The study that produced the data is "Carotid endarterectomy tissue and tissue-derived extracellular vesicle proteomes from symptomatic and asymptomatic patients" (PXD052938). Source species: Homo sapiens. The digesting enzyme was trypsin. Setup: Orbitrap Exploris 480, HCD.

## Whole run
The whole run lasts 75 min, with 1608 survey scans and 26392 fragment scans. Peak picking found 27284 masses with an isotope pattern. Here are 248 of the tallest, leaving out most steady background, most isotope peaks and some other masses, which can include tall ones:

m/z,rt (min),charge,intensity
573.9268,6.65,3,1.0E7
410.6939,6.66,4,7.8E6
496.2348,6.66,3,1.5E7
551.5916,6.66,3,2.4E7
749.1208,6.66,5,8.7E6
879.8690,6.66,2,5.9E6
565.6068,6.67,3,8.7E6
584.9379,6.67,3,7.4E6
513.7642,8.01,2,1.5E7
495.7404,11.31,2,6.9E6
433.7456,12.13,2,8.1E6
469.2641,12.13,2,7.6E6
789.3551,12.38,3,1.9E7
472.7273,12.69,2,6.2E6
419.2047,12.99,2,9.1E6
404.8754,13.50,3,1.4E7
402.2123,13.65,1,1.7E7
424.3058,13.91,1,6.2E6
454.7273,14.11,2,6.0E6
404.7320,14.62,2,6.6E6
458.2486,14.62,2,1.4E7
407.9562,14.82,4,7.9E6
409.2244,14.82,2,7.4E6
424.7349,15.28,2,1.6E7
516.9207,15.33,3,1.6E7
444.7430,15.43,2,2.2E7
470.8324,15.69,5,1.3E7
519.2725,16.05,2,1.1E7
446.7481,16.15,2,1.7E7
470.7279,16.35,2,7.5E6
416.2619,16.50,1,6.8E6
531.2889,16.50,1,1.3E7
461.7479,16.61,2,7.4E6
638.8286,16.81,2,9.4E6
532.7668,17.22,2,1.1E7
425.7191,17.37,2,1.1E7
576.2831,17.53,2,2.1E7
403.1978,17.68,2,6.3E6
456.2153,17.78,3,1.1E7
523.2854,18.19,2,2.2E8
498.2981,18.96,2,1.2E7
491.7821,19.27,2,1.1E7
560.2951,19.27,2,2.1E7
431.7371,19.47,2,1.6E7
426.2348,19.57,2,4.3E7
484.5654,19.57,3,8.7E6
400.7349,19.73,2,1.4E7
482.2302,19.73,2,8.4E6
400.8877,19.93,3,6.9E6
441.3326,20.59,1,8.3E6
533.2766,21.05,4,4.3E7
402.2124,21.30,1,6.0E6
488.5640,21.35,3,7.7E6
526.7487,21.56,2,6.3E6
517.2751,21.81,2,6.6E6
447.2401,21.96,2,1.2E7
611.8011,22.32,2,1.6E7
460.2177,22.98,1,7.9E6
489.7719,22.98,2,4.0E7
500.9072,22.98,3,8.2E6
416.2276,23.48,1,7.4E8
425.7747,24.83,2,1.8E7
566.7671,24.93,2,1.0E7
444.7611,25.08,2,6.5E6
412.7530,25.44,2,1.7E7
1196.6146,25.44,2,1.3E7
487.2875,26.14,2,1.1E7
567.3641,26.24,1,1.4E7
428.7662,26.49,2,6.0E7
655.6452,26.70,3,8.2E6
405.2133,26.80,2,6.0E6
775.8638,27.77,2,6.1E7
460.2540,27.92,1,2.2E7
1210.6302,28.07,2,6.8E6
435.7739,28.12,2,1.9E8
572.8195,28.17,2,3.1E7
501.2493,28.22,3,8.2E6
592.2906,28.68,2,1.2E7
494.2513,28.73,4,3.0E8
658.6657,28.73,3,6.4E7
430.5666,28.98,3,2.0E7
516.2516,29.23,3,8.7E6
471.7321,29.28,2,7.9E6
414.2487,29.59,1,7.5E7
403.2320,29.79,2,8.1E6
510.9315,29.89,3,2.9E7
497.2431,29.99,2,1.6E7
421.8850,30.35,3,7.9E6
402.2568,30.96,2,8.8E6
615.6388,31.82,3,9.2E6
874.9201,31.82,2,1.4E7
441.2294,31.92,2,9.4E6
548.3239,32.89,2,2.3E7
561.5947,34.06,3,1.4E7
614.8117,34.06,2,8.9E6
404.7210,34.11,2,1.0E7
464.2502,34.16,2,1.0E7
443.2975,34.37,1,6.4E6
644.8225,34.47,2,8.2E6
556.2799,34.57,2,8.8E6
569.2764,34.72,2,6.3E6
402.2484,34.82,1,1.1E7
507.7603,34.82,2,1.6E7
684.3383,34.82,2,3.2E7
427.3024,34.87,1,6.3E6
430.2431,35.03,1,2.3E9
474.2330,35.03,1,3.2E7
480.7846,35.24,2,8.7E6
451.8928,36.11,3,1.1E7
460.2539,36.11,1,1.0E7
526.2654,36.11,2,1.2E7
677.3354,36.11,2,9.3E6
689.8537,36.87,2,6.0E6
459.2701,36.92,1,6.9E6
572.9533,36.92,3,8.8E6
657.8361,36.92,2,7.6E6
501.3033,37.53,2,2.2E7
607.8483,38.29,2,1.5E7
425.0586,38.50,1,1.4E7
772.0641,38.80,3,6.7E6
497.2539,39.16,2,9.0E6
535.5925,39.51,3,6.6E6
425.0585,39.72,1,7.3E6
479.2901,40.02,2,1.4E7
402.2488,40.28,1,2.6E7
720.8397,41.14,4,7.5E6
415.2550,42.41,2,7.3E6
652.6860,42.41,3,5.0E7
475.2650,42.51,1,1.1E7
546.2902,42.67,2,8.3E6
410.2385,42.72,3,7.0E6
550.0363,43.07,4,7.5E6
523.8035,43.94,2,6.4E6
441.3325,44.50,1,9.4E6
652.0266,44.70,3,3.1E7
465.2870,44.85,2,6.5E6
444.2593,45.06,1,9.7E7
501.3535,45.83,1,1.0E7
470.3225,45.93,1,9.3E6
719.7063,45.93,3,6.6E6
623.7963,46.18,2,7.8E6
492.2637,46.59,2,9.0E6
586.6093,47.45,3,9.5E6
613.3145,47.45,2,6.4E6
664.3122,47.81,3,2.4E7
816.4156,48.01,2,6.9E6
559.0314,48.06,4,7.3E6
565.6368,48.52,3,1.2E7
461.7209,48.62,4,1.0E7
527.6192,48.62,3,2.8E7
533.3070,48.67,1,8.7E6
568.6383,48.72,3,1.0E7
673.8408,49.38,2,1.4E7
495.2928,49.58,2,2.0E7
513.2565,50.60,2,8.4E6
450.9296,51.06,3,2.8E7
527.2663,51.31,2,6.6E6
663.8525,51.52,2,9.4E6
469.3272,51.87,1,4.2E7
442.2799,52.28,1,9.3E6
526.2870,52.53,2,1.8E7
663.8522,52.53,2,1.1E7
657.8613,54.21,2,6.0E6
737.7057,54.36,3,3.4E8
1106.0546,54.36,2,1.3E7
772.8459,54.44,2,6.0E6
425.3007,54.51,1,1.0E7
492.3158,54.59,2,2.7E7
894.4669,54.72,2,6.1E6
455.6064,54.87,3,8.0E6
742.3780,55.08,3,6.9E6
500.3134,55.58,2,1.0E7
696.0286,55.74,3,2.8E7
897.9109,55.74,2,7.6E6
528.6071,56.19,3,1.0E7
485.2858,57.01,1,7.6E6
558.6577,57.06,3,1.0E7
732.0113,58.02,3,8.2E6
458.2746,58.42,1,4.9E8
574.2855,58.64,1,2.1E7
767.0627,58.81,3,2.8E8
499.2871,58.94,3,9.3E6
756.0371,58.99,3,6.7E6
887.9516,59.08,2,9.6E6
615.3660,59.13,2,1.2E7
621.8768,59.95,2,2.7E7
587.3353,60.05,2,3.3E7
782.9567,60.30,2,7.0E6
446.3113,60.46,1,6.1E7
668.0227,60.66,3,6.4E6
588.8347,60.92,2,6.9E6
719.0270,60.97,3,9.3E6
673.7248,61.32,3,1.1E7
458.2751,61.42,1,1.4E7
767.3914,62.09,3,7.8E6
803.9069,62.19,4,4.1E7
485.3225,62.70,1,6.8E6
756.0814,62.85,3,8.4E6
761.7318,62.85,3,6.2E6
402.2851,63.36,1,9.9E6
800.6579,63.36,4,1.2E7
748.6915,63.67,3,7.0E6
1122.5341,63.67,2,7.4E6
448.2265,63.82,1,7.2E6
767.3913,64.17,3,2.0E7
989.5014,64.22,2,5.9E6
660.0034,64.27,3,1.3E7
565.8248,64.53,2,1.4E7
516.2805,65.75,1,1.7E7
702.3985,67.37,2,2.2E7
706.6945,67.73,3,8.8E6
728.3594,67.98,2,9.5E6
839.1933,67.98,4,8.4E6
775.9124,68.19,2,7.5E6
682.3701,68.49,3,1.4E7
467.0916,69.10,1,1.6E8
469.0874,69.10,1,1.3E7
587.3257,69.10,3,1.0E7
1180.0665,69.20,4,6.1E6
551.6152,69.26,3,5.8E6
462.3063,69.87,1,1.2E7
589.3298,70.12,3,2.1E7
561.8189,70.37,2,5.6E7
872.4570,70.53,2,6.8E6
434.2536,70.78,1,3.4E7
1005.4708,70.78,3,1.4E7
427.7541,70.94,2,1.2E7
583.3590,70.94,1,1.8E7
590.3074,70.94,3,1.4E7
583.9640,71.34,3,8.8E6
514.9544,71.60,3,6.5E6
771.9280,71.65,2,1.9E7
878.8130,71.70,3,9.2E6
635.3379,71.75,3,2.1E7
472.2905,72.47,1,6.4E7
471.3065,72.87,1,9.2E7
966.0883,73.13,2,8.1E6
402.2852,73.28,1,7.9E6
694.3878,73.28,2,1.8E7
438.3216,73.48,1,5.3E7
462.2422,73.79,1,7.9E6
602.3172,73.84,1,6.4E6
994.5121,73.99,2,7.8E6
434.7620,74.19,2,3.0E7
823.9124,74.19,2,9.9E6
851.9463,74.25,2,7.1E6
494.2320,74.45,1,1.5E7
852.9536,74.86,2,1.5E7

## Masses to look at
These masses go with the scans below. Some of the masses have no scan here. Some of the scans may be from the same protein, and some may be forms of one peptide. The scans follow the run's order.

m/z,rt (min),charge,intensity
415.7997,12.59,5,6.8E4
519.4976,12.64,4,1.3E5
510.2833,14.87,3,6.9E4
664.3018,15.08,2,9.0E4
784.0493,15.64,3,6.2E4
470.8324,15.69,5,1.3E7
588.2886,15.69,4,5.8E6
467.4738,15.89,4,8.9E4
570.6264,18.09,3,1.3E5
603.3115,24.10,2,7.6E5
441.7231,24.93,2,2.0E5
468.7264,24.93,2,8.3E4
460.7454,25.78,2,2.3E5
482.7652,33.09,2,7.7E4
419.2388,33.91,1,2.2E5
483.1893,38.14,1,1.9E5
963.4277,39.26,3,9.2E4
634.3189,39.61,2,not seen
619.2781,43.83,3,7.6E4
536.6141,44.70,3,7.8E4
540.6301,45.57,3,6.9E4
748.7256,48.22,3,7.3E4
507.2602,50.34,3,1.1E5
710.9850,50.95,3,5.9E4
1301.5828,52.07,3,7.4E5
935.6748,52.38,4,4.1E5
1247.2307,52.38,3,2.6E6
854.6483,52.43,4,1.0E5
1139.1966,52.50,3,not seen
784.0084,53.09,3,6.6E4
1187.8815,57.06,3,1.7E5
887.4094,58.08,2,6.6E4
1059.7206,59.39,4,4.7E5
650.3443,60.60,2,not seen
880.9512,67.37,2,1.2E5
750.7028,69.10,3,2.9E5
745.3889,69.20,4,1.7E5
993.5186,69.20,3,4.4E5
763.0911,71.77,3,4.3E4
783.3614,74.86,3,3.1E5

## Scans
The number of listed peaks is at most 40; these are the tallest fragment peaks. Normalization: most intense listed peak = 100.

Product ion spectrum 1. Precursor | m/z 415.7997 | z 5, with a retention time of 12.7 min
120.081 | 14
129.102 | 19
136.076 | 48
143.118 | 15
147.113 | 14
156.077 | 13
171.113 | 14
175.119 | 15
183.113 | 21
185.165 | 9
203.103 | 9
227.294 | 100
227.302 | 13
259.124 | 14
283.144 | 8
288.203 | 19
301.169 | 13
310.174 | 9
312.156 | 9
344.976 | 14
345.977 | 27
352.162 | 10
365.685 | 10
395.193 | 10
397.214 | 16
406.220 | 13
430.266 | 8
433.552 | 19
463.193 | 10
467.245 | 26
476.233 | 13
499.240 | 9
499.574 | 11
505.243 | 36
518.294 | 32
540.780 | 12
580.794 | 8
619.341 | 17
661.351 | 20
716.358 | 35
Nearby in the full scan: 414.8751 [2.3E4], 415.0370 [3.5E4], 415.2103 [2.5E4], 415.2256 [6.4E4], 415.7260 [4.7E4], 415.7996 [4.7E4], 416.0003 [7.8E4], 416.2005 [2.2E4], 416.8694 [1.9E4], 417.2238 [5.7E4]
Best match: YGNQVSEHTLGTVHTHSAH
Certainty: weak
From: Amine oxidase [copper-containing] 3 (AOC3, Q16853), if the peptide is right
Labelled peaks: 136.076 imm Y, 156.077 y1, 463.193 b4, 476.233 y13 3+, 505.243 y14 3+, 580.794 y11 2+

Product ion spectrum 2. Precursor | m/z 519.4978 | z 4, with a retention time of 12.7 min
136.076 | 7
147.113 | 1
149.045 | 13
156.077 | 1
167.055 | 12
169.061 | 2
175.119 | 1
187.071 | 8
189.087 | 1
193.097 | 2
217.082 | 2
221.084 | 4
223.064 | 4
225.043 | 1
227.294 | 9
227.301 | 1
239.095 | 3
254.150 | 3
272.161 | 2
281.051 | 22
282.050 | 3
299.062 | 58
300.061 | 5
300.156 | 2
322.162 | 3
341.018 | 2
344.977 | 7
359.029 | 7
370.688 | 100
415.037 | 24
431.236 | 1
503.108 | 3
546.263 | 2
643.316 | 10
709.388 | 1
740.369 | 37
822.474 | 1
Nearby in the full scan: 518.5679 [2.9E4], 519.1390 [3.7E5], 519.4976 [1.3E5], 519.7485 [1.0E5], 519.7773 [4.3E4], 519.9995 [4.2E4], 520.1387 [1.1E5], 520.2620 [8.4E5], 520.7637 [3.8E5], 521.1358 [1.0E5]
Best match: none found

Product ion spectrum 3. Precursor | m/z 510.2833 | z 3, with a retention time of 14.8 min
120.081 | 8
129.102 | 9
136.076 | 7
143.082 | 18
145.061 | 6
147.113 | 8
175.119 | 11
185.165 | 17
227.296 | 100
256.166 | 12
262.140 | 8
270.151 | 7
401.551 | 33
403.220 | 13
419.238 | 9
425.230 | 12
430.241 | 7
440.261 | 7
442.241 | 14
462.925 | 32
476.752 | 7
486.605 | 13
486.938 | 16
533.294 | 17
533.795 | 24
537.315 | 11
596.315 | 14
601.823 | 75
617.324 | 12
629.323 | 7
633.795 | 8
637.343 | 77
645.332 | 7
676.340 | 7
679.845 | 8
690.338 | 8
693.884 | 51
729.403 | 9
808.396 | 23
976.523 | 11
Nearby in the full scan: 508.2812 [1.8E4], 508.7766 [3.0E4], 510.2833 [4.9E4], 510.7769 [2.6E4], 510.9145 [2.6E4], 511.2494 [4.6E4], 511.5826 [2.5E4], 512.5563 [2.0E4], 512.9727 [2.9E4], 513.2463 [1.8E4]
Best match: AALAHLDRGSPPPAR
Certainty: very strong
From: Amine oxidase [copper-containing] 3 (AOC3, Q16853) (or a close relative)
Labelled peaks: 143.082 b2, 145.061 internal GS, 175.119 y1, 256.166 b3, 419.238 y8 2+, 425.230 y12 3+, 440.261 y4, 442.241 internal LDRG, 462.925 y13 3+, 476.752 y9 2+, 486.605 y14 3+, 486.938 y14 3+ 13C, 533.294 y10 2+, 537.315 y5, 601.823 y11 2+, 637.343 y12 2+, 693.884 y13 2+, 729.403 y14 2+

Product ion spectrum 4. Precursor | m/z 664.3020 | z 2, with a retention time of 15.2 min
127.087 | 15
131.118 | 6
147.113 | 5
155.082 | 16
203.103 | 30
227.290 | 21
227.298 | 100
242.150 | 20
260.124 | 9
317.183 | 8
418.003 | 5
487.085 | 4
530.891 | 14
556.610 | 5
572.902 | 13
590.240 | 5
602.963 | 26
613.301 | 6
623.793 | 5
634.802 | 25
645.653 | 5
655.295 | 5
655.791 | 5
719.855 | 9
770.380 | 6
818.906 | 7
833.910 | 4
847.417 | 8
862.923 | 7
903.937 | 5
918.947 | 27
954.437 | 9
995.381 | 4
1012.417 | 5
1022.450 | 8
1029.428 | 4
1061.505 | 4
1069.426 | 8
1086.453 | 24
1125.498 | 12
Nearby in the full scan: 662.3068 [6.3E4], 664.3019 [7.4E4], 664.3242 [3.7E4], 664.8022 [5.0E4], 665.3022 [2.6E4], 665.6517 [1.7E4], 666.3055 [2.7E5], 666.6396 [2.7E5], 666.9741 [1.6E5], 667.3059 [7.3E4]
Best match: IQGM(+15.99)EHLENGPS
Certainty: moderate
From: Tensin-1 (TNS1, Q9HBL0), if the peptide is right
Labelled peaks: 203.103 y2, 242.150 b2, 260.124 y3, 655.295 precursor-H2O 2+, 655.791 precursor-NH3 2+, 954.437 b8, 1022.450 y10-CH4SO, 1029.428 y9, 1061.505 b10-CH4SO, 1069.426 y10-NH3, 1086.453 y10, 1125.498 b10

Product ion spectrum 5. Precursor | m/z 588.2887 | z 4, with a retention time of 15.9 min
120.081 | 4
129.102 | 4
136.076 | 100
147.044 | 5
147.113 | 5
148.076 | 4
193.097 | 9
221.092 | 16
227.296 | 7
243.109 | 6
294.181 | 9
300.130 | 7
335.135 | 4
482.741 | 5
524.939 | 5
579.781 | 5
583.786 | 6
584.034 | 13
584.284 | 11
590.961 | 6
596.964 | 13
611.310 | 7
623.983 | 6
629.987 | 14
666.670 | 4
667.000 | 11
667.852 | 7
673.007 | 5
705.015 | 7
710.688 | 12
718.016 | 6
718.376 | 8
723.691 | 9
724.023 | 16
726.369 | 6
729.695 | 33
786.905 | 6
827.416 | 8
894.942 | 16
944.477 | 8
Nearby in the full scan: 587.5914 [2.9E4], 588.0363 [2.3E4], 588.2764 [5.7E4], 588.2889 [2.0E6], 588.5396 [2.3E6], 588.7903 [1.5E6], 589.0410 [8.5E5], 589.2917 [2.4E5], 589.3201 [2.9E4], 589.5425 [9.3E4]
Best match: YGNQVSEHTLGTVHTHSAHFK
Certainty: very strong
From: Amine oxidase [copper-containing] 3 (AOC3, Q16853)
Labelled peaks: 120.081 imm F, 129.102 y1-H2O, 136.076 imm Y, 147.113 y1, 193.097 a2, 221.092 b2, 243.109 internal NQ, 294.181 y2, 300.130 internal GNQ, 335.135 b3, 482.741 y8 2+, 524.939 y14 3+, 583.786 precursor-H2O 4+, 584.034 precursor-NH3 4+, 584.284 precursor-NH3 4+ 13C, 596.964 y16 3+, 611.310 y11 2+, 629.987 y17 3+, 667.852 y12 2+, 710.688 y19 3+, 718.376 y13 2+, 726.369 y6, 729.695 y20 3+, 786.905 y14 2+, 827.416 y7, 894.942 y16 2+, 944.477 y17 2+

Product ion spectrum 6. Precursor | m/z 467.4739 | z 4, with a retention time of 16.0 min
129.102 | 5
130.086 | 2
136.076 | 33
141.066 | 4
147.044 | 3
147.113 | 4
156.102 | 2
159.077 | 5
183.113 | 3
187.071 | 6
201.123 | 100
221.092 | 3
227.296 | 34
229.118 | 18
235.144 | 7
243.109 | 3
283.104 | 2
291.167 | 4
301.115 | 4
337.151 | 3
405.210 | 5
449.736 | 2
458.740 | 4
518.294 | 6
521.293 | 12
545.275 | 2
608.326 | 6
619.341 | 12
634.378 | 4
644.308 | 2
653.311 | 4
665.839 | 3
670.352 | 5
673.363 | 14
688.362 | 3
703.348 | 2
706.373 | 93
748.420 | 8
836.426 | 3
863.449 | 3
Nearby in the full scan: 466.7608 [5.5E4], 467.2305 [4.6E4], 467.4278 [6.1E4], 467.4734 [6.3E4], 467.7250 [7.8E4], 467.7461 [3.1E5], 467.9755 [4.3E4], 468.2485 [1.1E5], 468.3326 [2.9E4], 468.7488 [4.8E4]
Against scan 5, this peptide measures about 483.26 Da lighter. Recurring here: that scan's b2. Moved by the same mass, divided by the ion's charge: scan 5's y6 to 243.109 (y2 here), y14 2+ to 545.275 (y10 2+ here), y16 2+ to 653.311 (y12 2+ here).
Best match: YGNQVSEHTLGTVHTHS
Certainty: moderate
From: Amine oxidase [copper-containing] 3 (AOC3, Q16853), if the peptide is right
Labelled peaks: 136.076 imm Y, 221.092 b2, 243.109 y2, 545.275 y10 2+, 644.308 b12 2+, 653.311 y12 2+

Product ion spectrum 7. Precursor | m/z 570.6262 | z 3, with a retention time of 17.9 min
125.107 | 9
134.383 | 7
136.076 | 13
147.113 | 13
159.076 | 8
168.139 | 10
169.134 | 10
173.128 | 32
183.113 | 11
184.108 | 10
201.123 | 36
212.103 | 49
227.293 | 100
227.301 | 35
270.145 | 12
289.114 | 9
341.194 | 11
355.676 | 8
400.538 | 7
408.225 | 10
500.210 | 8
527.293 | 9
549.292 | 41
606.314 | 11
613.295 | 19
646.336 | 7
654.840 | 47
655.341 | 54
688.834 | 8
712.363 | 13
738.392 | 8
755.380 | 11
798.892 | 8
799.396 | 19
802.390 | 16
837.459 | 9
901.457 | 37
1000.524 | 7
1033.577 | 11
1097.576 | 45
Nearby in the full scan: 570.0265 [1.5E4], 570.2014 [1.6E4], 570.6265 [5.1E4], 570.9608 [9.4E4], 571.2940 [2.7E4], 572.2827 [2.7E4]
Best match: ISSNPNPVVQM(+15.99)SVGHK
Certainty: very strong
From: Extended synaptotagmin-2 (ESYT2, A0FGR8)
Labelled peaks: 147.113 y1, 173.128 a2, 183.113 b2-H2O, 184.108 internal NP-CO, 201.123 b2, 212.103 internal NP, 270.145 b3-H2O, 289.114 internal SSN, 341.194 y3, 408.225 internal PNPV, 527.293 y5, 549.292 y10 2+, 606.314 y11 2+, 613.295 b6, 654.840 y12 2+, 655.341 y12 2+ 13C, 738.392 y7-CH4SO, 755.380 y14 2+, 798.892 y15 2+, 802.390 y7, 837.459 y8-CH4SO, 901.457 y8, 1000.524 y9, 1033.577 y10-CH4SO, 1097.576 y10

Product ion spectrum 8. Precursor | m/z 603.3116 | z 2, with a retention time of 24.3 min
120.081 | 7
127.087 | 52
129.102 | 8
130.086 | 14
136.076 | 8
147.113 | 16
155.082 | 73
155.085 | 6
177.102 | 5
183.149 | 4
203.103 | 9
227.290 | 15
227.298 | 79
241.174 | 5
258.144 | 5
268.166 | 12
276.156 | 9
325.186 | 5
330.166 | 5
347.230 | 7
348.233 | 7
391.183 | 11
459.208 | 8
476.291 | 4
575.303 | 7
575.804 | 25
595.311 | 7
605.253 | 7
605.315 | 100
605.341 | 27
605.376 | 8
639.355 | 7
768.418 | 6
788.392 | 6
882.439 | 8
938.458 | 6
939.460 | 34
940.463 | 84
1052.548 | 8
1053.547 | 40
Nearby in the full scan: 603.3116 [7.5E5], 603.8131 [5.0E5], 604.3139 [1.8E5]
Best match: GPLGDQYQTVK
Certainty: very strong
From: Laminin subunit beta-2 (LAMB2, P55268)
Labelled peaks: 127.087 a2, 129.102 y1-H2O, 130.086 y1-NH3, 136.076 imm Y, 147.113 y1, 155.082 b2, 268.166 b3, 325.186 b4, 347.230 y3, 938.458 y8

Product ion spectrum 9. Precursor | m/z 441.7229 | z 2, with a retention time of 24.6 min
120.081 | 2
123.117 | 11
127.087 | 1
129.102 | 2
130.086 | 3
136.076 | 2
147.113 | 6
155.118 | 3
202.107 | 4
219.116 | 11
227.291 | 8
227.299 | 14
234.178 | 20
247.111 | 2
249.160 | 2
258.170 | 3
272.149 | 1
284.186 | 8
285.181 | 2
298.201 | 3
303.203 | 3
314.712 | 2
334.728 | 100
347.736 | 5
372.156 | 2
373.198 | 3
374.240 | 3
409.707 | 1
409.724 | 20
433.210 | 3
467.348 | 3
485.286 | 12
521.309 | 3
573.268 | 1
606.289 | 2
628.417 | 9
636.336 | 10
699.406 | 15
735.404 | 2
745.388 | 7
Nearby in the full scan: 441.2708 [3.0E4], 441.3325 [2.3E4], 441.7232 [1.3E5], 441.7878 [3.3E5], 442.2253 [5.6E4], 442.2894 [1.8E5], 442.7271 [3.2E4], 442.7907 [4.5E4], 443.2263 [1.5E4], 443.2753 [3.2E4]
Best match: M(+15.99)VDFAGVK
Certainty: strong
From: Catechol O-methyltransferase (COMT, P21964)
Labelled peaks: 120.081 imm F, 129.102 y1-H2O, 130.086 y1-NH3, 147.113 y1, 219.116 a2, 247.111 b2, 303.203 y3, 374.240 y4, 409.724 precursor-CH4SO 2+, 433.210 precursor-NH3 2+, 521.309 y5, 573.268 b6-CH4SO, 636.336 y6, 735.404 y7

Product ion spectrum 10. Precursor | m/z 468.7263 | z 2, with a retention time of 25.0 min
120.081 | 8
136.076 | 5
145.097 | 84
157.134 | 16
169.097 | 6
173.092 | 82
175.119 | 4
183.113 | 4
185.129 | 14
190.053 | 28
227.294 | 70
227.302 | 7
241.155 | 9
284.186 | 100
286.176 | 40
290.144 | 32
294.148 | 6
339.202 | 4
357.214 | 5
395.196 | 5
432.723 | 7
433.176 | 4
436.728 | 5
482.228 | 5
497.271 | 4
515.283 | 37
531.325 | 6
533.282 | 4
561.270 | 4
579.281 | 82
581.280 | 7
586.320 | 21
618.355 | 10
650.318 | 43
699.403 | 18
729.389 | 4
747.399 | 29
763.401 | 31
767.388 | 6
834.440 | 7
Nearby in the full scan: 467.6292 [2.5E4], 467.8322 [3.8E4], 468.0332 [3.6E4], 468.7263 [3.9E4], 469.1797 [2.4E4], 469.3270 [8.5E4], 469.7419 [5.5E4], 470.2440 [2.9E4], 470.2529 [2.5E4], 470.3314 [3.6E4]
Best match: (+42.01)-M(+15.99)ESALTAR
Certainty: strong
From: Unconventional myosin-Ic (MYO1C, O00159)
Labelled peaks: 175.119 y1, 190.053 b1, 436.728 precursor-CH4SO 2+, 531.325 y5, 618.355 y6, 729.389 y7-H2O, 747.399 y7

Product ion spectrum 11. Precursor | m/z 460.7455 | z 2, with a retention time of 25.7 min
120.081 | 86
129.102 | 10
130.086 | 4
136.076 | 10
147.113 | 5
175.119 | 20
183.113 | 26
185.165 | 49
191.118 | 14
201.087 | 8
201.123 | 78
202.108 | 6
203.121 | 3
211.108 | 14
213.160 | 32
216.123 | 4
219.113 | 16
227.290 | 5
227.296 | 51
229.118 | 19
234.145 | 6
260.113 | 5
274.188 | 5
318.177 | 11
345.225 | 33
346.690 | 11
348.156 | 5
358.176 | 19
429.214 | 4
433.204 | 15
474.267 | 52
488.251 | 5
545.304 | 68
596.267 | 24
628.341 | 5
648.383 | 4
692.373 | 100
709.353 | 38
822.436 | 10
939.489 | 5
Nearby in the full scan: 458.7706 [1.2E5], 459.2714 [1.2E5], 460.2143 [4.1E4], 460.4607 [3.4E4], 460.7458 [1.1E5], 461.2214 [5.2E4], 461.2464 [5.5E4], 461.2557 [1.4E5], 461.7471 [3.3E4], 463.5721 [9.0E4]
Best match: EVFAEAVR
Certainty: very strong
From: Rho-related GTP-binding protein RhoG (RHOG, P84095)
Labelled peaks: 120.081 imm F, 175.119 y1, 191.118 internal FA-CO, 201.087 internal AE, 201.123 a2, 211.108 b2-H2O, 219.113 internal FA, 229.118 b2, 274.188 y2, 345.225 y3, 346.690 y6 2+, 348.156 internal FAE, 358.176 b3-H2O, 429.214 b4-H2O, 474.267 y4, 545.304 y5, 692.373 y6

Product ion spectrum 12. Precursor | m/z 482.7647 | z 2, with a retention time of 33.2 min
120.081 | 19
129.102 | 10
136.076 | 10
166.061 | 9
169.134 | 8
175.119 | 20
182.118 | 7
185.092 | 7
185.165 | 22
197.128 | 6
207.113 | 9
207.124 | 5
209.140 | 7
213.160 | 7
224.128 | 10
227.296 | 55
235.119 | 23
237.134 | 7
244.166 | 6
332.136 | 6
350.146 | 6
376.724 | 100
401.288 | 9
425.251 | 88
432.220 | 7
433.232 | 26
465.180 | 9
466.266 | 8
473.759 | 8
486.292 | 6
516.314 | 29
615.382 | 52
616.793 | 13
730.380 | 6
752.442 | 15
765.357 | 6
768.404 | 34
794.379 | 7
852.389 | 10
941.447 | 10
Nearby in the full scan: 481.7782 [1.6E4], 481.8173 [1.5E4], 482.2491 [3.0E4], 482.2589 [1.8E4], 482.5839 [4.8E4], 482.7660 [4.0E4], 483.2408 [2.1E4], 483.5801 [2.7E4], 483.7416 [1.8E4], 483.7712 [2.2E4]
Best match: DPHVDIIR
Certainty: very strong
From: Transmembrane protein 43 (TMEM43, Q9BTV4)
Labelled peaks: 175.119 y1, 185.092 a2, 207.124 internal PH-CO, 209.140 internal HV-CO, 235.119 internal PH, 237.134 internal HV, 332.136 b3-H2O, 350.146 b3, 376.724 y6 2+, 401.288 y3, 425.251 y7 2+, 473.759 precursor-H2O 2+, 516.314 y4, 615.382 y5, 752.442 y6

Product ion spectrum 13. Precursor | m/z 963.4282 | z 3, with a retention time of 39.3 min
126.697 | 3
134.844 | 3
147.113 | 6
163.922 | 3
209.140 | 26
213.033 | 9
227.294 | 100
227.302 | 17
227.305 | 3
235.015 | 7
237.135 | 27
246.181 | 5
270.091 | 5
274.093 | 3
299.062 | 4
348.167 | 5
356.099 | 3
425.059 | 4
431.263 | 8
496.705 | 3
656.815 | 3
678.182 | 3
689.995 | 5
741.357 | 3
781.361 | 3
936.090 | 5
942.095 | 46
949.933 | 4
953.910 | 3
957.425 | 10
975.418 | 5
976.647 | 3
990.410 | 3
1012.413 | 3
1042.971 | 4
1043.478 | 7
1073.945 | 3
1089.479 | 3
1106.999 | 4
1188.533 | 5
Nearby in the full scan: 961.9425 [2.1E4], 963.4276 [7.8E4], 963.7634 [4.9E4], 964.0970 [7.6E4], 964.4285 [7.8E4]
Best match: HVEM(+15.99)YQWVETEESREYTEDGQVK
Certainty: strong
From: Transmembrane protein 43 (TMEM43, Q9BTV4)
Labelled peaks: 147.113 y1, 209.140 a2, 237.135 b2, 246.181 y2, 348.167 b3-H2O, 431.263 y4, 942.095 precursor-CH4SO 3+, 949.933 y16 2+, 957.425 precursor-H2O 3+, 975.418 b15 2+, 990.410 b7, 1042.971 y17 2+, 1043.478 y17 2+ 13C, 1089.479 b8, 1106.999 y18 2+, 1188.533 y19 2+

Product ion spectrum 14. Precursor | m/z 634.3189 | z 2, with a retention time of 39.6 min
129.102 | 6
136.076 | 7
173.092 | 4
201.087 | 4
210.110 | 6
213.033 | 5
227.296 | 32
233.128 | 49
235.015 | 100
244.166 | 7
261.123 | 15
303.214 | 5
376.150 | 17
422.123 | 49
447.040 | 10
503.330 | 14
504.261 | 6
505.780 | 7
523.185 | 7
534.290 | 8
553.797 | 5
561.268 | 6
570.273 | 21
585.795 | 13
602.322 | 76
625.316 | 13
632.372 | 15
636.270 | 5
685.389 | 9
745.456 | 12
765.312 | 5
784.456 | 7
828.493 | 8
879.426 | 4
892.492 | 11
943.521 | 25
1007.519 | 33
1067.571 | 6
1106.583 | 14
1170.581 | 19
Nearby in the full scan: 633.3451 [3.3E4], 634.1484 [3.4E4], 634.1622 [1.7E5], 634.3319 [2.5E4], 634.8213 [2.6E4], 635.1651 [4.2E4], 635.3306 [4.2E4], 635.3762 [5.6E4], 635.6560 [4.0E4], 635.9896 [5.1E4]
Best match: PYDM(+15.99)LESIRK
Certainty: very strong
From: Annexin A2 (ANXA2, P07355) (or a close relative)
Labelled peaks: 129.102 y1-H2O, 136.076 imm Y, 233.128 a2, 261.123 b2, 303.214 y2, 376.150 b3, 503.330 y4, 504.261 y8 2+, 523.185 b4, 553.797 y9-CH4SO 2+, 561.268 b9 2+, 585.795 y9 2+, 602.322 precursor-CH4SO 2+, 625.316 precursor-H2O 2+, 632.372 y5, 636.270 b5, 745.456 y6, 765.312 b6, 828.493 y7-CH4SO, 892.492 y7, 943.521 y8-CH4SO, 1007.519 y8, 1106.583 y9-CH4SO, 1170.581 y9

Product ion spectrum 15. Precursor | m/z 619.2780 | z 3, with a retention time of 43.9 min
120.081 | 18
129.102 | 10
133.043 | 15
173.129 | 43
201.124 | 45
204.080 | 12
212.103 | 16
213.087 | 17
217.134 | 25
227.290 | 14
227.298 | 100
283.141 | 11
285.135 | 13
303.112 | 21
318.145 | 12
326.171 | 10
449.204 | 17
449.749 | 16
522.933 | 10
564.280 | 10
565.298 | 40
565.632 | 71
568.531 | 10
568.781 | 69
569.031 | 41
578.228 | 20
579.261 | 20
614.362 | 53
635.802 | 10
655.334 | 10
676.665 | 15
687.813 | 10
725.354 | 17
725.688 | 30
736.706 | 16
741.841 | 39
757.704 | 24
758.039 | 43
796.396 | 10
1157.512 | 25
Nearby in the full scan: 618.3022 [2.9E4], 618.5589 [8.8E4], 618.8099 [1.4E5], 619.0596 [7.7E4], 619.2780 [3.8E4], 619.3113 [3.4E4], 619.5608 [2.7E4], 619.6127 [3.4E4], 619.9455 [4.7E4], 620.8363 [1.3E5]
Best match: AAC(+57.02)APDLPAFSHGGFSHN
Certainty: weak
From: Amine oxidase [copper-containing] 3 (AOC3, Q16853), if the peptide is right
Labelled peaks: 120.081 imm F, 133.043 imm C(cam), 303.112 b3, 579.261 y11 2+, 635.802 y12 2+, 741.841 y14 2+, 1157.512 y11

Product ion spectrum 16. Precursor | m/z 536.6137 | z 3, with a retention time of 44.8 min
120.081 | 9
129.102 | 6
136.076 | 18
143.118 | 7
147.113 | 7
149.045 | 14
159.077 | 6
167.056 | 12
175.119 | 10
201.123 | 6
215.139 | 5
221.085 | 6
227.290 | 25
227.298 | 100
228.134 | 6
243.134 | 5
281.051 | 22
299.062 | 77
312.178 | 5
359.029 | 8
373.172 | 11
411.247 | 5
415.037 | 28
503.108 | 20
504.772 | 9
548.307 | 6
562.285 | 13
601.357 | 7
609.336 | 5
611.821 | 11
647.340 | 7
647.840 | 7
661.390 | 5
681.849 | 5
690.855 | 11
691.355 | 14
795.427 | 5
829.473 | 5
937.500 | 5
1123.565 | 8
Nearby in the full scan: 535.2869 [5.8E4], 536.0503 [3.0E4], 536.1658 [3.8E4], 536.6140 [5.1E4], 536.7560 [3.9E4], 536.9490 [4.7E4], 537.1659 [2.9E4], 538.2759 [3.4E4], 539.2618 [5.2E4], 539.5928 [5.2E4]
Best match: GGLSAVDAFEIHVHR
Certainty: very strong
From: Dystroglycan 1 (DAG1, Q14118)
Labelled peaks: 120.081 imm F, 175.119 y1, 228.134 b3, 312.178 y2, 373.172 internal SAVD, 411.247 y3, 504.772 y8 2+, 548.307 y4, 562.285 y9 2+, 611.821 y10 2+, 647.340 y11 2+, 647.840 y11 2+ 13C, 661.390 y5, 681.849 y12-H2O 2+, 690.855 y12 2+, 691.355 y12 2+ 13C, 937.500 y7, 1123.565 y9

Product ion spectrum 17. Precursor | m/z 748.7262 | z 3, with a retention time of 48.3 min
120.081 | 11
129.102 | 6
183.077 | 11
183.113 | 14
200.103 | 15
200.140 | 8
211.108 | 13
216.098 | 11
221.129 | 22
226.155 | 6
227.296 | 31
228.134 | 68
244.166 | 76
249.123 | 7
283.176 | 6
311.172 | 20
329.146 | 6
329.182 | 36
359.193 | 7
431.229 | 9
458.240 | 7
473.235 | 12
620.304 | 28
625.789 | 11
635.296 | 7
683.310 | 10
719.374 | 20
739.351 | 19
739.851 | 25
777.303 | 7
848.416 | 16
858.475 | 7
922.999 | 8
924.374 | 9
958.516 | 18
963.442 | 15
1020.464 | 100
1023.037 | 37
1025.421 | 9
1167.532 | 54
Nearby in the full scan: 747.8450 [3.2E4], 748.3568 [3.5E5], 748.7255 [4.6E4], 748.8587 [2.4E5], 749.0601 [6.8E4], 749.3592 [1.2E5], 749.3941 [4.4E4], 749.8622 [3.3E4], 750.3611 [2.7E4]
Best match: AQEAEQLLRGPLGDQYQTVK
Certainty: weak
From: Laminin subunit beta-2 (LAMB2, P55268), if the peptide is right
Labelled peaks: 129.102 y1-H2O, 183.077 b2-NH3, 200.103 b2, 329.146 b3, 858.475 y15 2+, 922.999 y16 2+, 958.516 y17 2+, 1023.037 y18 2+
Apparently also in the isolation window: LNTFGDEVFNDPK [z=2] - 228.134 b2, 244.166 y2, 329.182 b3, 359.193 y3, 473.235 y4, 620.304 y5, 719.374 y6, 848.416 y7, 963.442 y8, 1020.464 y9, 1167.532 y10

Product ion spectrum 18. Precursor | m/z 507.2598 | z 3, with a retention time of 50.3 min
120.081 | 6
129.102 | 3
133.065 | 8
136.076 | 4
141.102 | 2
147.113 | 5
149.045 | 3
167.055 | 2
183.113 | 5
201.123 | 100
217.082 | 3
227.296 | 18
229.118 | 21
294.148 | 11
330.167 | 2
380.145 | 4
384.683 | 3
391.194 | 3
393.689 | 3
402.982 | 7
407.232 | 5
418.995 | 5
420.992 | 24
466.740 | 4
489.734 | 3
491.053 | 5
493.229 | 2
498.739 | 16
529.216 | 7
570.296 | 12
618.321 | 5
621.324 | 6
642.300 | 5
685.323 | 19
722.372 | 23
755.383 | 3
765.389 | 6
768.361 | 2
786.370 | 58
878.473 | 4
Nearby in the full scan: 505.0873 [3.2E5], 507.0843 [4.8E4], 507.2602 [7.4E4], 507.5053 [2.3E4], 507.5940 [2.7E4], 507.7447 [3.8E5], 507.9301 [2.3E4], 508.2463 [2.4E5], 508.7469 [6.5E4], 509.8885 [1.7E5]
Best match: HGGNYLLFNLSER
Certainty: strong
From: Tensin-1 (TNS1, Q9HBL0)
Labelled peaks: 120.081 imm F, 136.076 imm Y, 391.194 y3, 529.216 b5, 618.321 y5, 642.300 b6, 755.383 b7, 765.389 y6, 878.473 y7

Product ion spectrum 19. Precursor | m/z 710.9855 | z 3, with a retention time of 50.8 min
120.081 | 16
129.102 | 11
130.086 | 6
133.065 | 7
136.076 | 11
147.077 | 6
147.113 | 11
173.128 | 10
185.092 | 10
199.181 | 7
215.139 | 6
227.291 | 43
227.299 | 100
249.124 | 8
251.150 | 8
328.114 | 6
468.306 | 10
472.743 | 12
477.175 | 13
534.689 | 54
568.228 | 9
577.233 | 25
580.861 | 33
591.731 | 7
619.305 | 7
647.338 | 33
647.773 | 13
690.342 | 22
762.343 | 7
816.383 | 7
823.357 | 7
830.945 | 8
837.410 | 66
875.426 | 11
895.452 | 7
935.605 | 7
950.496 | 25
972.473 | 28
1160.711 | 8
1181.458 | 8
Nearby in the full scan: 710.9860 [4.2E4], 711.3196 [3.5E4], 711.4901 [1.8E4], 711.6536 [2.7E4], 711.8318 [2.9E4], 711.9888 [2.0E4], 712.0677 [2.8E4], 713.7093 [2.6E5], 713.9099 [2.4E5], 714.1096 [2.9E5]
Best match: DPDDHTVC(+47.98)HLLFANQTEK
Certainty: very weak
From: NADH-cytochrome b5 reductase 3 (CYB5R3, P00387), if the peptide is right
Labelled peaks: 120.081 imm F, 129.102 y1-H2O, 130.086 y1-NH3, 147.113 y1, 185.092 a2, 328.114 b3, 534.689 b9 2+, 619.305 y5, 647.773 b11 2+, 690.342 y6, 837.410 y7, 950.496 y8, 1181.458 b10

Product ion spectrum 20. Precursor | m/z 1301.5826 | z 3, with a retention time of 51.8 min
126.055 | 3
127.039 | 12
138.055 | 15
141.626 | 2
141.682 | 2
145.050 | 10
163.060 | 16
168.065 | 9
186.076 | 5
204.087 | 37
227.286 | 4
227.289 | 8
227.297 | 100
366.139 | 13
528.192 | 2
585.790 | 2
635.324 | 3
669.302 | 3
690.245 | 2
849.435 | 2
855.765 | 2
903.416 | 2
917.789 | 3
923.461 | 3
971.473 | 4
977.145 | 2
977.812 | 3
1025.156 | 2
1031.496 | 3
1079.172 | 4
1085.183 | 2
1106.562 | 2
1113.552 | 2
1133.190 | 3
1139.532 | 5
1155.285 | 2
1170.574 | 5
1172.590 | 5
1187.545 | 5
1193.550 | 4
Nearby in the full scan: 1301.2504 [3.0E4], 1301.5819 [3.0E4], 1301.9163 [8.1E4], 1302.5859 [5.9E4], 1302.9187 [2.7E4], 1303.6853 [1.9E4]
Best match: QPQPN(+1540.53)VSELVVGPLPHPSYM(+15.99)R isolated at M+1
Certainty: strong
From: Amine oxidase [copper-containing] 3 (AOC3, Q16853) (or a close relative)
Labelled peaks: 138.055 HexNAc fragment, 168.065 HexNAc-2H2O, 186.076 HexNAc-H2O, 204.087 HexNAc, 366.139 HexHexNAc, 528.192 Hex2HexNAc, 585.790 y10 2+, 635.324 y11 2+, 669.302 y5, 849.435 y15 2+, 903.416 y7, 977.145 Y3 3+, 1085.183 Y5 3+, 1113.552 y9, 1170.574 y10

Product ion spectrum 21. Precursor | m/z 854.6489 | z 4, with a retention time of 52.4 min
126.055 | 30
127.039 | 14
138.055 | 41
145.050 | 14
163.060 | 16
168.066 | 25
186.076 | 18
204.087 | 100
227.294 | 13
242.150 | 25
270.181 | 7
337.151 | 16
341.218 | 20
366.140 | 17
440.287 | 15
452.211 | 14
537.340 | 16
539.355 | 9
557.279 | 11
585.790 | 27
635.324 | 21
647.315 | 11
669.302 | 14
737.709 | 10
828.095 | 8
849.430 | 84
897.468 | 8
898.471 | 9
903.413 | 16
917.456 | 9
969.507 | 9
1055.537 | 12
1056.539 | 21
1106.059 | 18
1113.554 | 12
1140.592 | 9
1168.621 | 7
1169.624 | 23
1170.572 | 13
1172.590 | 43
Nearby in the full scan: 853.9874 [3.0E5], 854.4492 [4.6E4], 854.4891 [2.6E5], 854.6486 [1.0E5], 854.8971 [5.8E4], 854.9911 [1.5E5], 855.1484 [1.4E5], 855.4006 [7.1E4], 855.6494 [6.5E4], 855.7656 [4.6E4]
Best match: no reliable match

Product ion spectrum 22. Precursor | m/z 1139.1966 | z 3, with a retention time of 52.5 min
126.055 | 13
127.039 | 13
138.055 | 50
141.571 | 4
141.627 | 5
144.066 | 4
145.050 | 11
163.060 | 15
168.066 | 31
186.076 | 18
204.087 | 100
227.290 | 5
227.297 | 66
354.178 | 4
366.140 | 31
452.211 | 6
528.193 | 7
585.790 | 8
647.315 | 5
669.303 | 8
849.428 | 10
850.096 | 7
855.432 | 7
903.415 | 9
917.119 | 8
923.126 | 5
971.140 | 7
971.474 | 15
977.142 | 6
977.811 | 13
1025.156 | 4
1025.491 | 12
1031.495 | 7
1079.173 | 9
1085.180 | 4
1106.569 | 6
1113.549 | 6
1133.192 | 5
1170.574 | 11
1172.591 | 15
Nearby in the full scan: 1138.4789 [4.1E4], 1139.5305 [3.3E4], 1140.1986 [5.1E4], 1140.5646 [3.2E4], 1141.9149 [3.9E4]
Best match: QPQPN(+1054.37)VSELVVGPLPHPSYM(+15.99)R
Certainty: strong
From: Amine oxidase [copper-containing] 3 (AOC3, Q16853) (or a close relative)
Labelled peaks: 138.055 HexNAc fragment, 144.066 HexNAc fragment, 168.066 HexNAc-2H2O, 186.076 HexNAc-H2O, 204.087 HexNAc, 354.178 b3, 366.140 HexHexNAc, 452.211 y7 2+, 528.193 Hex2HexNAc, 585.790 y10 2+, 647.315 b6-NH3, 669.303 y5, 855.432 Y1 3+, 903.415 y7, 923.126 Y2 3+, 977.142 Y3 3+, 1085.180 Y5 3+, 1106.569 y10-CH4SO, 1113.549 y9, 1170.574 y10

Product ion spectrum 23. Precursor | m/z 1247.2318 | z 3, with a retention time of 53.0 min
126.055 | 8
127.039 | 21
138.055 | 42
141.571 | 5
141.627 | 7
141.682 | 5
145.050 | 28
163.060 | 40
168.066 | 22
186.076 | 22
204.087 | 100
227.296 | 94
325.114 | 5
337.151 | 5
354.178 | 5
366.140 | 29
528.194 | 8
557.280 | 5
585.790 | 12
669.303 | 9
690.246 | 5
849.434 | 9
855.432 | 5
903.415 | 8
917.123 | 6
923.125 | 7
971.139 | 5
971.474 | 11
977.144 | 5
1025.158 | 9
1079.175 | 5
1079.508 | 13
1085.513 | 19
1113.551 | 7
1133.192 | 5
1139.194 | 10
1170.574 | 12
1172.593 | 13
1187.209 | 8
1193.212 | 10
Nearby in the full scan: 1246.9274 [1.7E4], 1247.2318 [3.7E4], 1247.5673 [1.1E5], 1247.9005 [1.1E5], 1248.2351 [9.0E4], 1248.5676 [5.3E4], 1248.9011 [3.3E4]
Best match: QPQPNVSELVVGPLPHPSYM(+15.99)R carrying about 1378 Da of N-glycan of unsettled composition
Certainty: strong
From: Amine oxidase [copper-containing] 3 (AOC3, Q16853) (or a close relative)
Labelled peaks: 138.055 HexNAc fragment, 168.066 HexNAc-2H2O, 186.076 HexNAc-H2O, 204.087 HexNAc, 337.151 b3-NH3, 354.178 b3, 366.140 HexHexNAc, 528.194 Hex2HexNAc, 557.280 y9 2+, 585.790 y10 2+, 669.303 y5, 849.434 y15 2+, 855.432 Y1 3+, 903.415 y7, 923.125 Y2 3+, 977.144 Y3 3+, 1113.551 y9, 1170.574 y10

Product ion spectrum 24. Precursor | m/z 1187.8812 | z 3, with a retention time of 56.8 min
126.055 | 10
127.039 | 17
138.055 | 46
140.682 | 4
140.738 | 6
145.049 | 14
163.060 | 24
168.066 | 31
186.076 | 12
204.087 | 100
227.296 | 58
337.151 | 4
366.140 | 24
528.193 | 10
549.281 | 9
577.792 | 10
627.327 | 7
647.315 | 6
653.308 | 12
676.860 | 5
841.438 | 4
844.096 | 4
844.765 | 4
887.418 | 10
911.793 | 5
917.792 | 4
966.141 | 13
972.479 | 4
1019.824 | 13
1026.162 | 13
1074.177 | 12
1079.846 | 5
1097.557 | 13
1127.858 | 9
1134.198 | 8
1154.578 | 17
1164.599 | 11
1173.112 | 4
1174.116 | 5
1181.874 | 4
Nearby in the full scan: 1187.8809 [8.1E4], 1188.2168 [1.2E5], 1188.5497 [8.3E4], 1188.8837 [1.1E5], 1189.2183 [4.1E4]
Best match: QPQPN(+1216.42)VSELVVGPLPHPSYMR
Certainty: strong
From: Amine oxidase [copper-containing] 3 (AOC3, Q16853) (or a close relative)
Labelled peaks: 138.055 HexNAc fragment, 168.066 HexNAc-2H2O, 186.076 HexNAc-H2O, 204.087 HexNAc, 337.151 b3-NH3, 366.140 HexHexNAc, 528.193 Hex2HexNAc, 549.281 y9 2+, 577.792 y10 2+, 627.327 y11 2+, 647.315 b6-NH3, 653.308 y5, 676.860 y12 2+, 841.438 y15 2+, 887.418 y7, 917.792 Y2 3+, 1079.846 Y5 3+, 1097.557 y9, 1154.578 y10, 1173.112 Y0 2+

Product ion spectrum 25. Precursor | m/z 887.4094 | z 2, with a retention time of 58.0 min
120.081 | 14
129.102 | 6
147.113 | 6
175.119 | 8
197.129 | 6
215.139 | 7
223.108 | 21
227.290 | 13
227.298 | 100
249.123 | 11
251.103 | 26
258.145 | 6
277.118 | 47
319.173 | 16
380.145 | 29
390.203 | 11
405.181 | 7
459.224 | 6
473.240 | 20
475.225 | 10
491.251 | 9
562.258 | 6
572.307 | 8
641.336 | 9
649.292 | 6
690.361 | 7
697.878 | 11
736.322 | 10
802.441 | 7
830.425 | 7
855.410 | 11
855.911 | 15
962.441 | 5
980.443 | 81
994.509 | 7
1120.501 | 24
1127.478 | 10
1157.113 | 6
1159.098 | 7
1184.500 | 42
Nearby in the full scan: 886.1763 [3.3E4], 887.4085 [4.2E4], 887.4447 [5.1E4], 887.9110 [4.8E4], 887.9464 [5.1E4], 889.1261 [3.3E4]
Best match: FEITVGM(+15.99)PFSSGADGSR
Certainty: very strong
From: Wolframin (WFS1, O76024)
Labelled peaks: 120.081 imm F, 175.119 y1, 197.129 internal IT-H2O, 215.139 internal IT, 249.123 a2, 258.145 internal TVG, 277.118 b2, 319.173 y3, 390.203 b3, 405.181 internal TVGM(+15.99), 473.240 b4-H2O, 491.251 b4, 562.258 y6, 572.307 b5-H2O, 649.292 y7, 736.322 y8, 855.410 precursor-CH4SO 2+, 855.911 precursor-CH4SO 2+ 13C, 962.441 y10-H2O, 980.443 y10, 1120.501 y12-CH4SO, 1127.478 y11, 1184.500 y12

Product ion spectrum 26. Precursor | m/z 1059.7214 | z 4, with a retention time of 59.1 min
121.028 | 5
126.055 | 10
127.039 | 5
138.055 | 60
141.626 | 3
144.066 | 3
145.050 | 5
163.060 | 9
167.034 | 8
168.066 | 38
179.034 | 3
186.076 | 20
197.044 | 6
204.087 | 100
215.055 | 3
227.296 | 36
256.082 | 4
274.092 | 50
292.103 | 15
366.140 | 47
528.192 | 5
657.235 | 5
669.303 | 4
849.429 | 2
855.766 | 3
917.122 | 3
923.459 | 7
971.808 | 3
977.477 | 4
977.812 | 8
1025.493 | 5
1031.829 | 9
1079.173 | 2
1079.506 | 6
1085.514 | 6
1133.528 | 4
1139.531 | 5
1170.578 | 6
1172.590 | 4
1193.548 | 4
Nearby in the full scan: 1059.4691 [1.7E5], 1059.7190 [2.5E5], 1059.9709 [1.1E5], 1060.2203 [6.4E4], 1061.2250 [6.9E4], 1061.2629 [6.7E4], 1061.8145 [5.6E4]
Best match: unassigned

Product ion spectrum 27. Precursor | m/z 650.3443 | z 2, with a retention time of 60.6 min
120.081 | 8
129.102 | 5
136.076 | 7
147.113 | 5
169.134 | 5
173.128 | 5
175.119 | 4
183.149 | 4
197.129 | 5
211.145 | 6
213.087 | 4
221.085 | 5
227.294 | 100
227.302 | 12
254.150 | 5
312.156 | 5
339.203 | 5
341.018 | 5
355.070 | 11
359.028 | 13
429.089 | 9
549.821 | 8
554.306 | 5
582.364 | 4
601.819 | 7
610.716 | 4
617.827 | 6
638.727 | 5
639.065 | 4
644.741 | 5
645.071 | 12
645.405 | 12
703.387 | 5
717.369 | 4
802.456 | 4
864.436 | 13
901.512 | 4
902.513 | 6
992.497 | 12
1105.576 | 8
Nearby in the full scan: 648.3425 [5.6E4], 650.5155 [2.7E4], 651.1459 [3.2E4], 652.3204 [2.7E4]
Best match: PPLQFYPQGPR
Certainty: very strong
From: Amine oxidase [copper-containing] 3 (AOC3, Q16853)
Labelled peaks: 120.081 imm F, 136.076 imm Y, 175.119 y1, 554.306 y5, 601.819 y10 2+, 717.369 y6, 864.436 y7, 992.497 y8, 1105.576 y9

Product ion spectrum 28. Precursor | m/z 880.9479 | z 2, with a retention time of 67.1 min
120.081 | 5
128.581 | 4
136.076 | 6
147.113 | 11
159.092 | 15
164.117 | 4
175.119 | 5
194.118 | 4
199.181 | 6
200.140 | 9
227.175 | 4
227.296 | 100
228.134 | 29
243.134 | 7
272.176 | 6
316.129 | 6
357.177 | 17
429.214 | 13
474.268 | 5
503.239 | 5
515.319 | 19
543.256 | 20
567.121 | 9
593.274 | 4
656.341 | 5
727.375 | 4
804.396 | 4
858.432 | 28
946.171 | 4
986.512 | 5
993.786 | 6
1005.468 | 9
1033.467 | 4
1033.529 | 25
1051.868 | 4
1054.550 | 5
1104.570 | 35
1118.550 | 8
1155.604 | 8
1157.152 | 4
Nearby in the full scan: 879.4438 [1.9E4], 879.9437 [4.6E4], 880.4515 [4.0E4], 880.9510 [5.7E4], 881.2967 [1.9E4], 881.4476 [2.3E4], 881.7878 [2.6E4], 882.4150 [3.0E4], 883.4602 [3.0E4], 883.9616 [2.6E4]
Best match: LEWLTLM(+15.99)PNASNLDK
Certainty: strong
From: Extended synaptotagmin-2 (ESYT2, A0FGR8)
Labelled peaks: 147.113 y1, 159.092 imm W, 243.134 b2, 429.214 b3, 503.239 y9 2+, 858.432 y8, 1005.468 y9, 1054.550 y10-CH4SO, 1118.550 y10, 1155.604 y11-CH4SO

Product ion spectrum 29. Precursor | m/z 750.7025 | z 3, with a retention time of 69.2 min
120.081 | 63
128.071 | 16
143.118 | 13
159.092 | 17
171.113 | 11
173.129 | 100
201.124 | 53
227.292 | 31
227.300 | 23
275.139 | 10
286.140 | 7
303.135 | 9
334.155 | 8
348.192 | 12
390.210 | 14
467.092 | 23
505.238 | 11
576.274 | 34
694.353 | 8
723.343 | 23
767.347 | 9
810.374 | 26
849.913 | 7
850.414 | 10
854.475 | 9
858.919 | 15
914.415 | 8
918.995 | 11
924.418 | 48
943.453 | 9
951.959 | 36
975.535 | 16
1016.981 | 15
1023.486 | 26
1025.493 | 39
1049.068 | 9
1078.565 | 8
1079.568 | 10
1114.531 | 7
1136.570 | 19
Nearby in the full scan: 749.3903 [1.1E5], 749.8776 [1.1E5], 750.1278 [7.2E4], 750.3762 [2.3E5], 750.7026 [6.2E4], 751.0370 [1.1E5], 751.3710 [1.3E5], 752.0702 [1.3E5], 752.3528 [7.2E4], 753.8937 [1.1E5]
Best match: SLFWENSHLLVNSFADNTR
Certainty: very strong
From: ADP-ribosyl cyclase/cyclic ADP-ribose hydrolase 2 (BST1, Q10588)
Labelled peaks: 120.081 imm F, 159.092 imm W, 173.129 a2, 201.124 b2, 334.155 internal FW, 348.192 b3, 390.210 y3, 505.238 y4, 576.274 y5, 723.343 y6, 810.374 y7, 849.913 y15-H2O 2+, 850.414 y15-NH3 2+, 858.919 y15 2+, 924.418 y8, 943.453 y16-NH3 2+, 951.959 y16 2+, 1016.981 y17-NH3 2+, 1023.486 y9, 1025.493 y17 2+, 1114.531 b9, 1136.570 y10

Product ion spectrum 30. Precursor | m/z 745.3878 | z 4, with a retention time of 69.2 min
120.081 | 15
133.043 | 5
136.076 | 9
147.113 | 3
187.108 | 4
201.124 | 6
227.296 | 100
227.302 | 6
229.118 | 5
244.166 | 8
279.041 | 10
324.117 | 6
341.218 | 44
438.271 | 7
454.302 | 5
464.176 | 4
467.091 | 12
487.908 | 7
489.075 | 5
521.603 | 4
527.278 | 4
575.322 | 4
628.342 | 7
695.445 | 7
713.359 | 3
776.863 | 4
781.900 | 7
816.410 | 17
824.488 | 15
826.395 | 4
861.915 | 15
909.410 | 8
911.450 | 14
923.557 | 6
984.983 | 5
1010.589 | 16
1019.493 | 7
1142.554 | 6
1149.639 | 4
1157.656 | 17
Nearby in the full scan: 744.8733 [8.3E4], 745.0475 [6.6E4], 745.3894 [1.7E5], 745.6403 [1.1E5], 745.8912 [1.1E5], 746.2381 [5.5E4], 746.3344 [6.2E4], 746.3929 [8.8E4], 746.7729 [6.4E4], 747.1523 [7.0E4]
Best match: LGPGLVDAAQARPSDNC(+57.02)VFSVELQLPPK
Certainty: strong
From: Amine oxidase [copper-containing] 3 (AOC3, Q16853)
Labelled peaks: 120.081 imm F, 133.043 imm C(cam), 147.113 y1, 187.108 internal SV, 201.124 internal VE-CO, 229.118 internal VE, 244.166 y2, 341.218 y3, 438.271 b5, 454.302 y4, 575.322 b12 2+, 695.445 y6, 781.900 b16 2+, 824.488 y7, 861.915 b17 2+, 911.450 b18 2+, 923.557 y8, 984.983 b19 2+, 1010.589 y9, 1019.493 b20-H2O 2+, 1142.554 b22 2+, 1149.639 b12, 1157.656 y10

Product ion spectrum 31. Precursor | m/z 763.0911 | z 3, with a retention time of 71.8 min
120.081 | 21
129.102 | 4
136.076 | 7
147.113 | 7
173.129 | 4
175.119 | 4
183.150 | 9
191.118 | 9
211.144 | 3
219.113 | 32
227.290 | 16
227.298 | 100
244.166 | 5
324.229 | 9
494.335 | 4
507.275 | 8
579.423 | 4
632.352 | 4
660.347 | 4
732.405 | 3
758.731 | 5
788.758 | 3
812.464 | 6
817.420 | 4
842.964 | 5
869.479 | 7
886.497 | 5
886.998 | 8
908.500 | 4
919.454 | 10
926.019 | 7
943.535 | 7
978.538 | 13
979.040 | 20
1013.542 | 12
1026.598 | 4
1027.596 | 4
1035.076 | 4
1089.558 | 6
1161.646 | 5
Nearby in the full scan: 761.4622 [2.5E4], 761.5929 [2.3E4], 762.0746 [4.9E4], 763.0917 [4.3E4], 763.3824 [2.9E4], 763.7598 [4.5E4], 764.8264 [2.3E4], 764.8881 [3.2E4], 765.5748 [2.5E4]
Best match: FALPSPQHILGLPVGQHIYLS
Certainty: strong
From: NADH-cytochrome b5 reductase 3 (CYB5R3, P00387)
Labelled peaks: 120.081 imm F, 136.076 imm Y, 191.118 a2, 219.113 b2, 507.275 y9 2+, 632.352 internal PVGQHI, 660.347 internal PSPQHI, 817.420 y7, 886.497 y16 2+, 886.998 y16 2+ 13C, 978.538 y18 2+, 979.040 y18 2+ 13C, 1013.542 y9, 1035.076 b19 2+, 1161.646 b11

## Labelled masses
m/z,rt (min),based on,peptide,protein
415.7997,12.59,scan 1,YGNQVSEHTLGTVHTHSAH (uncertain),"AOC3, if the peptide is right"
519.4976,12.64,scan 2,unknown,-
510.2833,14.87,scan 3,AALAHLDRGSPPPAR,AOC3 (or a close relative)
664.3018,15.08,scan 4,IQGM(+15.99)EHLENGPS (uncertain),"TNS1, if the peptide is right"
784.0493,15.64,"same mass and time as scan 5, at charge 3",YGNQVSEHTLGTVHTHSAHFK,AOC3
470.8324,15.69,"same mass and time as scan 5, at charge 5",YGNQVSEHTLGTVHTHSAHFK,AOC3
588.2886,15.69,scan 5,YGNQVSEHTLGTVHTHSAHFK,AOC3
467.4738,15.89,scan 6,YGNQVSEHTLGTVHTHS (uncertain),"AOC3, if the peptide is right"
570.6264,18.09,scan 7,ISSNPNPVVQM(+15.99)SVGHK,ESYT2
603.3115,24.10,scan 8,GPLGDQYQTVK,LAMB2
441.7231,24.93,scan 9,M(+15.99)VDFAGVK,COMT
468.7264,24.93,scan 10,(+42.01)-M(+15.99)ESALTAR,MYO1C
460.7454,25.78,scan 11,EVFAEAVR,RHOG
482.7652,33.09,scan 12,DPHVDIIR,TMEM43
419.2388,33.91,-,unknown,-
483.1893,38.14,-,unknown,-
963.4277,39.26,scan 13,HVEM(+15.99)YQWVETEESREYTEDGQVK,TMEM43
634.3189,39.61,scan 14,PYDM(+15.99)LESIRK,ANXA2 (or a close relative)
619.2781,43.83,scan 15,AAC(+57.02)APDLPAFSHGGFSHN (uncertain),"AOC3, if the peptide is right"
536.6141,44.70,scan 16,GGLSAVDAFEIHVHR,DAG1
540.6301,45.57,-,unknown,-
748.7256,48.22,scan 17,AQEAEQLLRGPLGDQYQTVK (uncertain),"LAMB2, if the peptide is right"
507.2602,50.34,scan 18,HGGNYLLFNLSER,TNS1
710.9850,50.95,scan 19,DPDDHTVC(+47.98)HLLFANQTEK (only a guess),"CYB5R3, if the peptide is right"
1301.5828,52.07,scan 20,QPQPN(+1540.53)VSELVVGPLPHPSYM(+15.99)R isolated at M+1,AOC3 (or a close relative)
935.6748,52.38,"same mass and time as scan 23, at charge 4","QPQPNVSELVVGPLPHPSYM(+15.99)R, glycosylated (about 1378 Da of glycan, composition uncertain)",AOC3 (or a close relative)
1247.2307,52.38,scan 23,QPQPNVSELVVGPLPHPSYM(+15.99)R plus an N-glycan near 1378 Da; its composition is open,AOC3 (or a close relative)
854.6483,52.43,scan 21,unknown,-
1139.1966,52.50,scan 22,QPQPN(+1054.37)VSELVVGPLPHPSYM(+15.99)R,AOC3 (or a close relative)
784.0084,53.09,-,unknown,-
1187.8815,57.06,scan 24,QPQPN(+1216.42)VSELVVGPLPHPSYMR,AOC3 (or a close relative)
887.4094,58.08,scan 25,FEITVGM(+15.99)PFSSGADGSR,WFS1
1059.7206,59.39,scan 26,unknown,-
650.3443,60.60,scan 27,PPLQFYPQGPR,AOC3
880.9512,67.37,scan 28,LEWLTLM(+15.99)PNASNLDK,ESYT2
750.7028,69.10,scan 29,SLFWENSHLLVNSFADNTR,BST1
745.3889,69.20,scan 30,LGPGLVDAAQARPSDNC(+57.02)VFSVELQLPPK,AOC3
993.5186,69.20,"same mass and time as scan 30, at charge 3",LGPGLVDAAQARPSDNC(+57.02)VFSVELQLPPK,AOC3
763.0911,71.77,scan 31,FALPSPQHILGLPVGQHIYLS,CYB5R3
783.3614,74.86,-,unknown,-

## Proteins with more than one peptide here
- Scans 3, 5, 20, 22, 23, 24, 27 and 30: 5 peptides of Amine oxidase [copper-containing] 3 (AOC3, Q16853). These scans cover residues 79-106, 108-122, 133-153, 312-322 and 507-527 of its 763 residues. 2 of the peptides could also come from a close relative. Scans 1, 6 and 15 may belong here too.
- Scans 7 and 28: 2 peptides of Extended synaptotagmin-2 (ESYT2, A0FGR8). These scans cover residues 503-517 and 554-569 of its 921 residues.
- Scans 12 and 13: 2 peptides of Transmembrane protein 43 (TMEM43, Q9BTV4). These scans cover residues 118-140 and 213-220 of its 400 residues.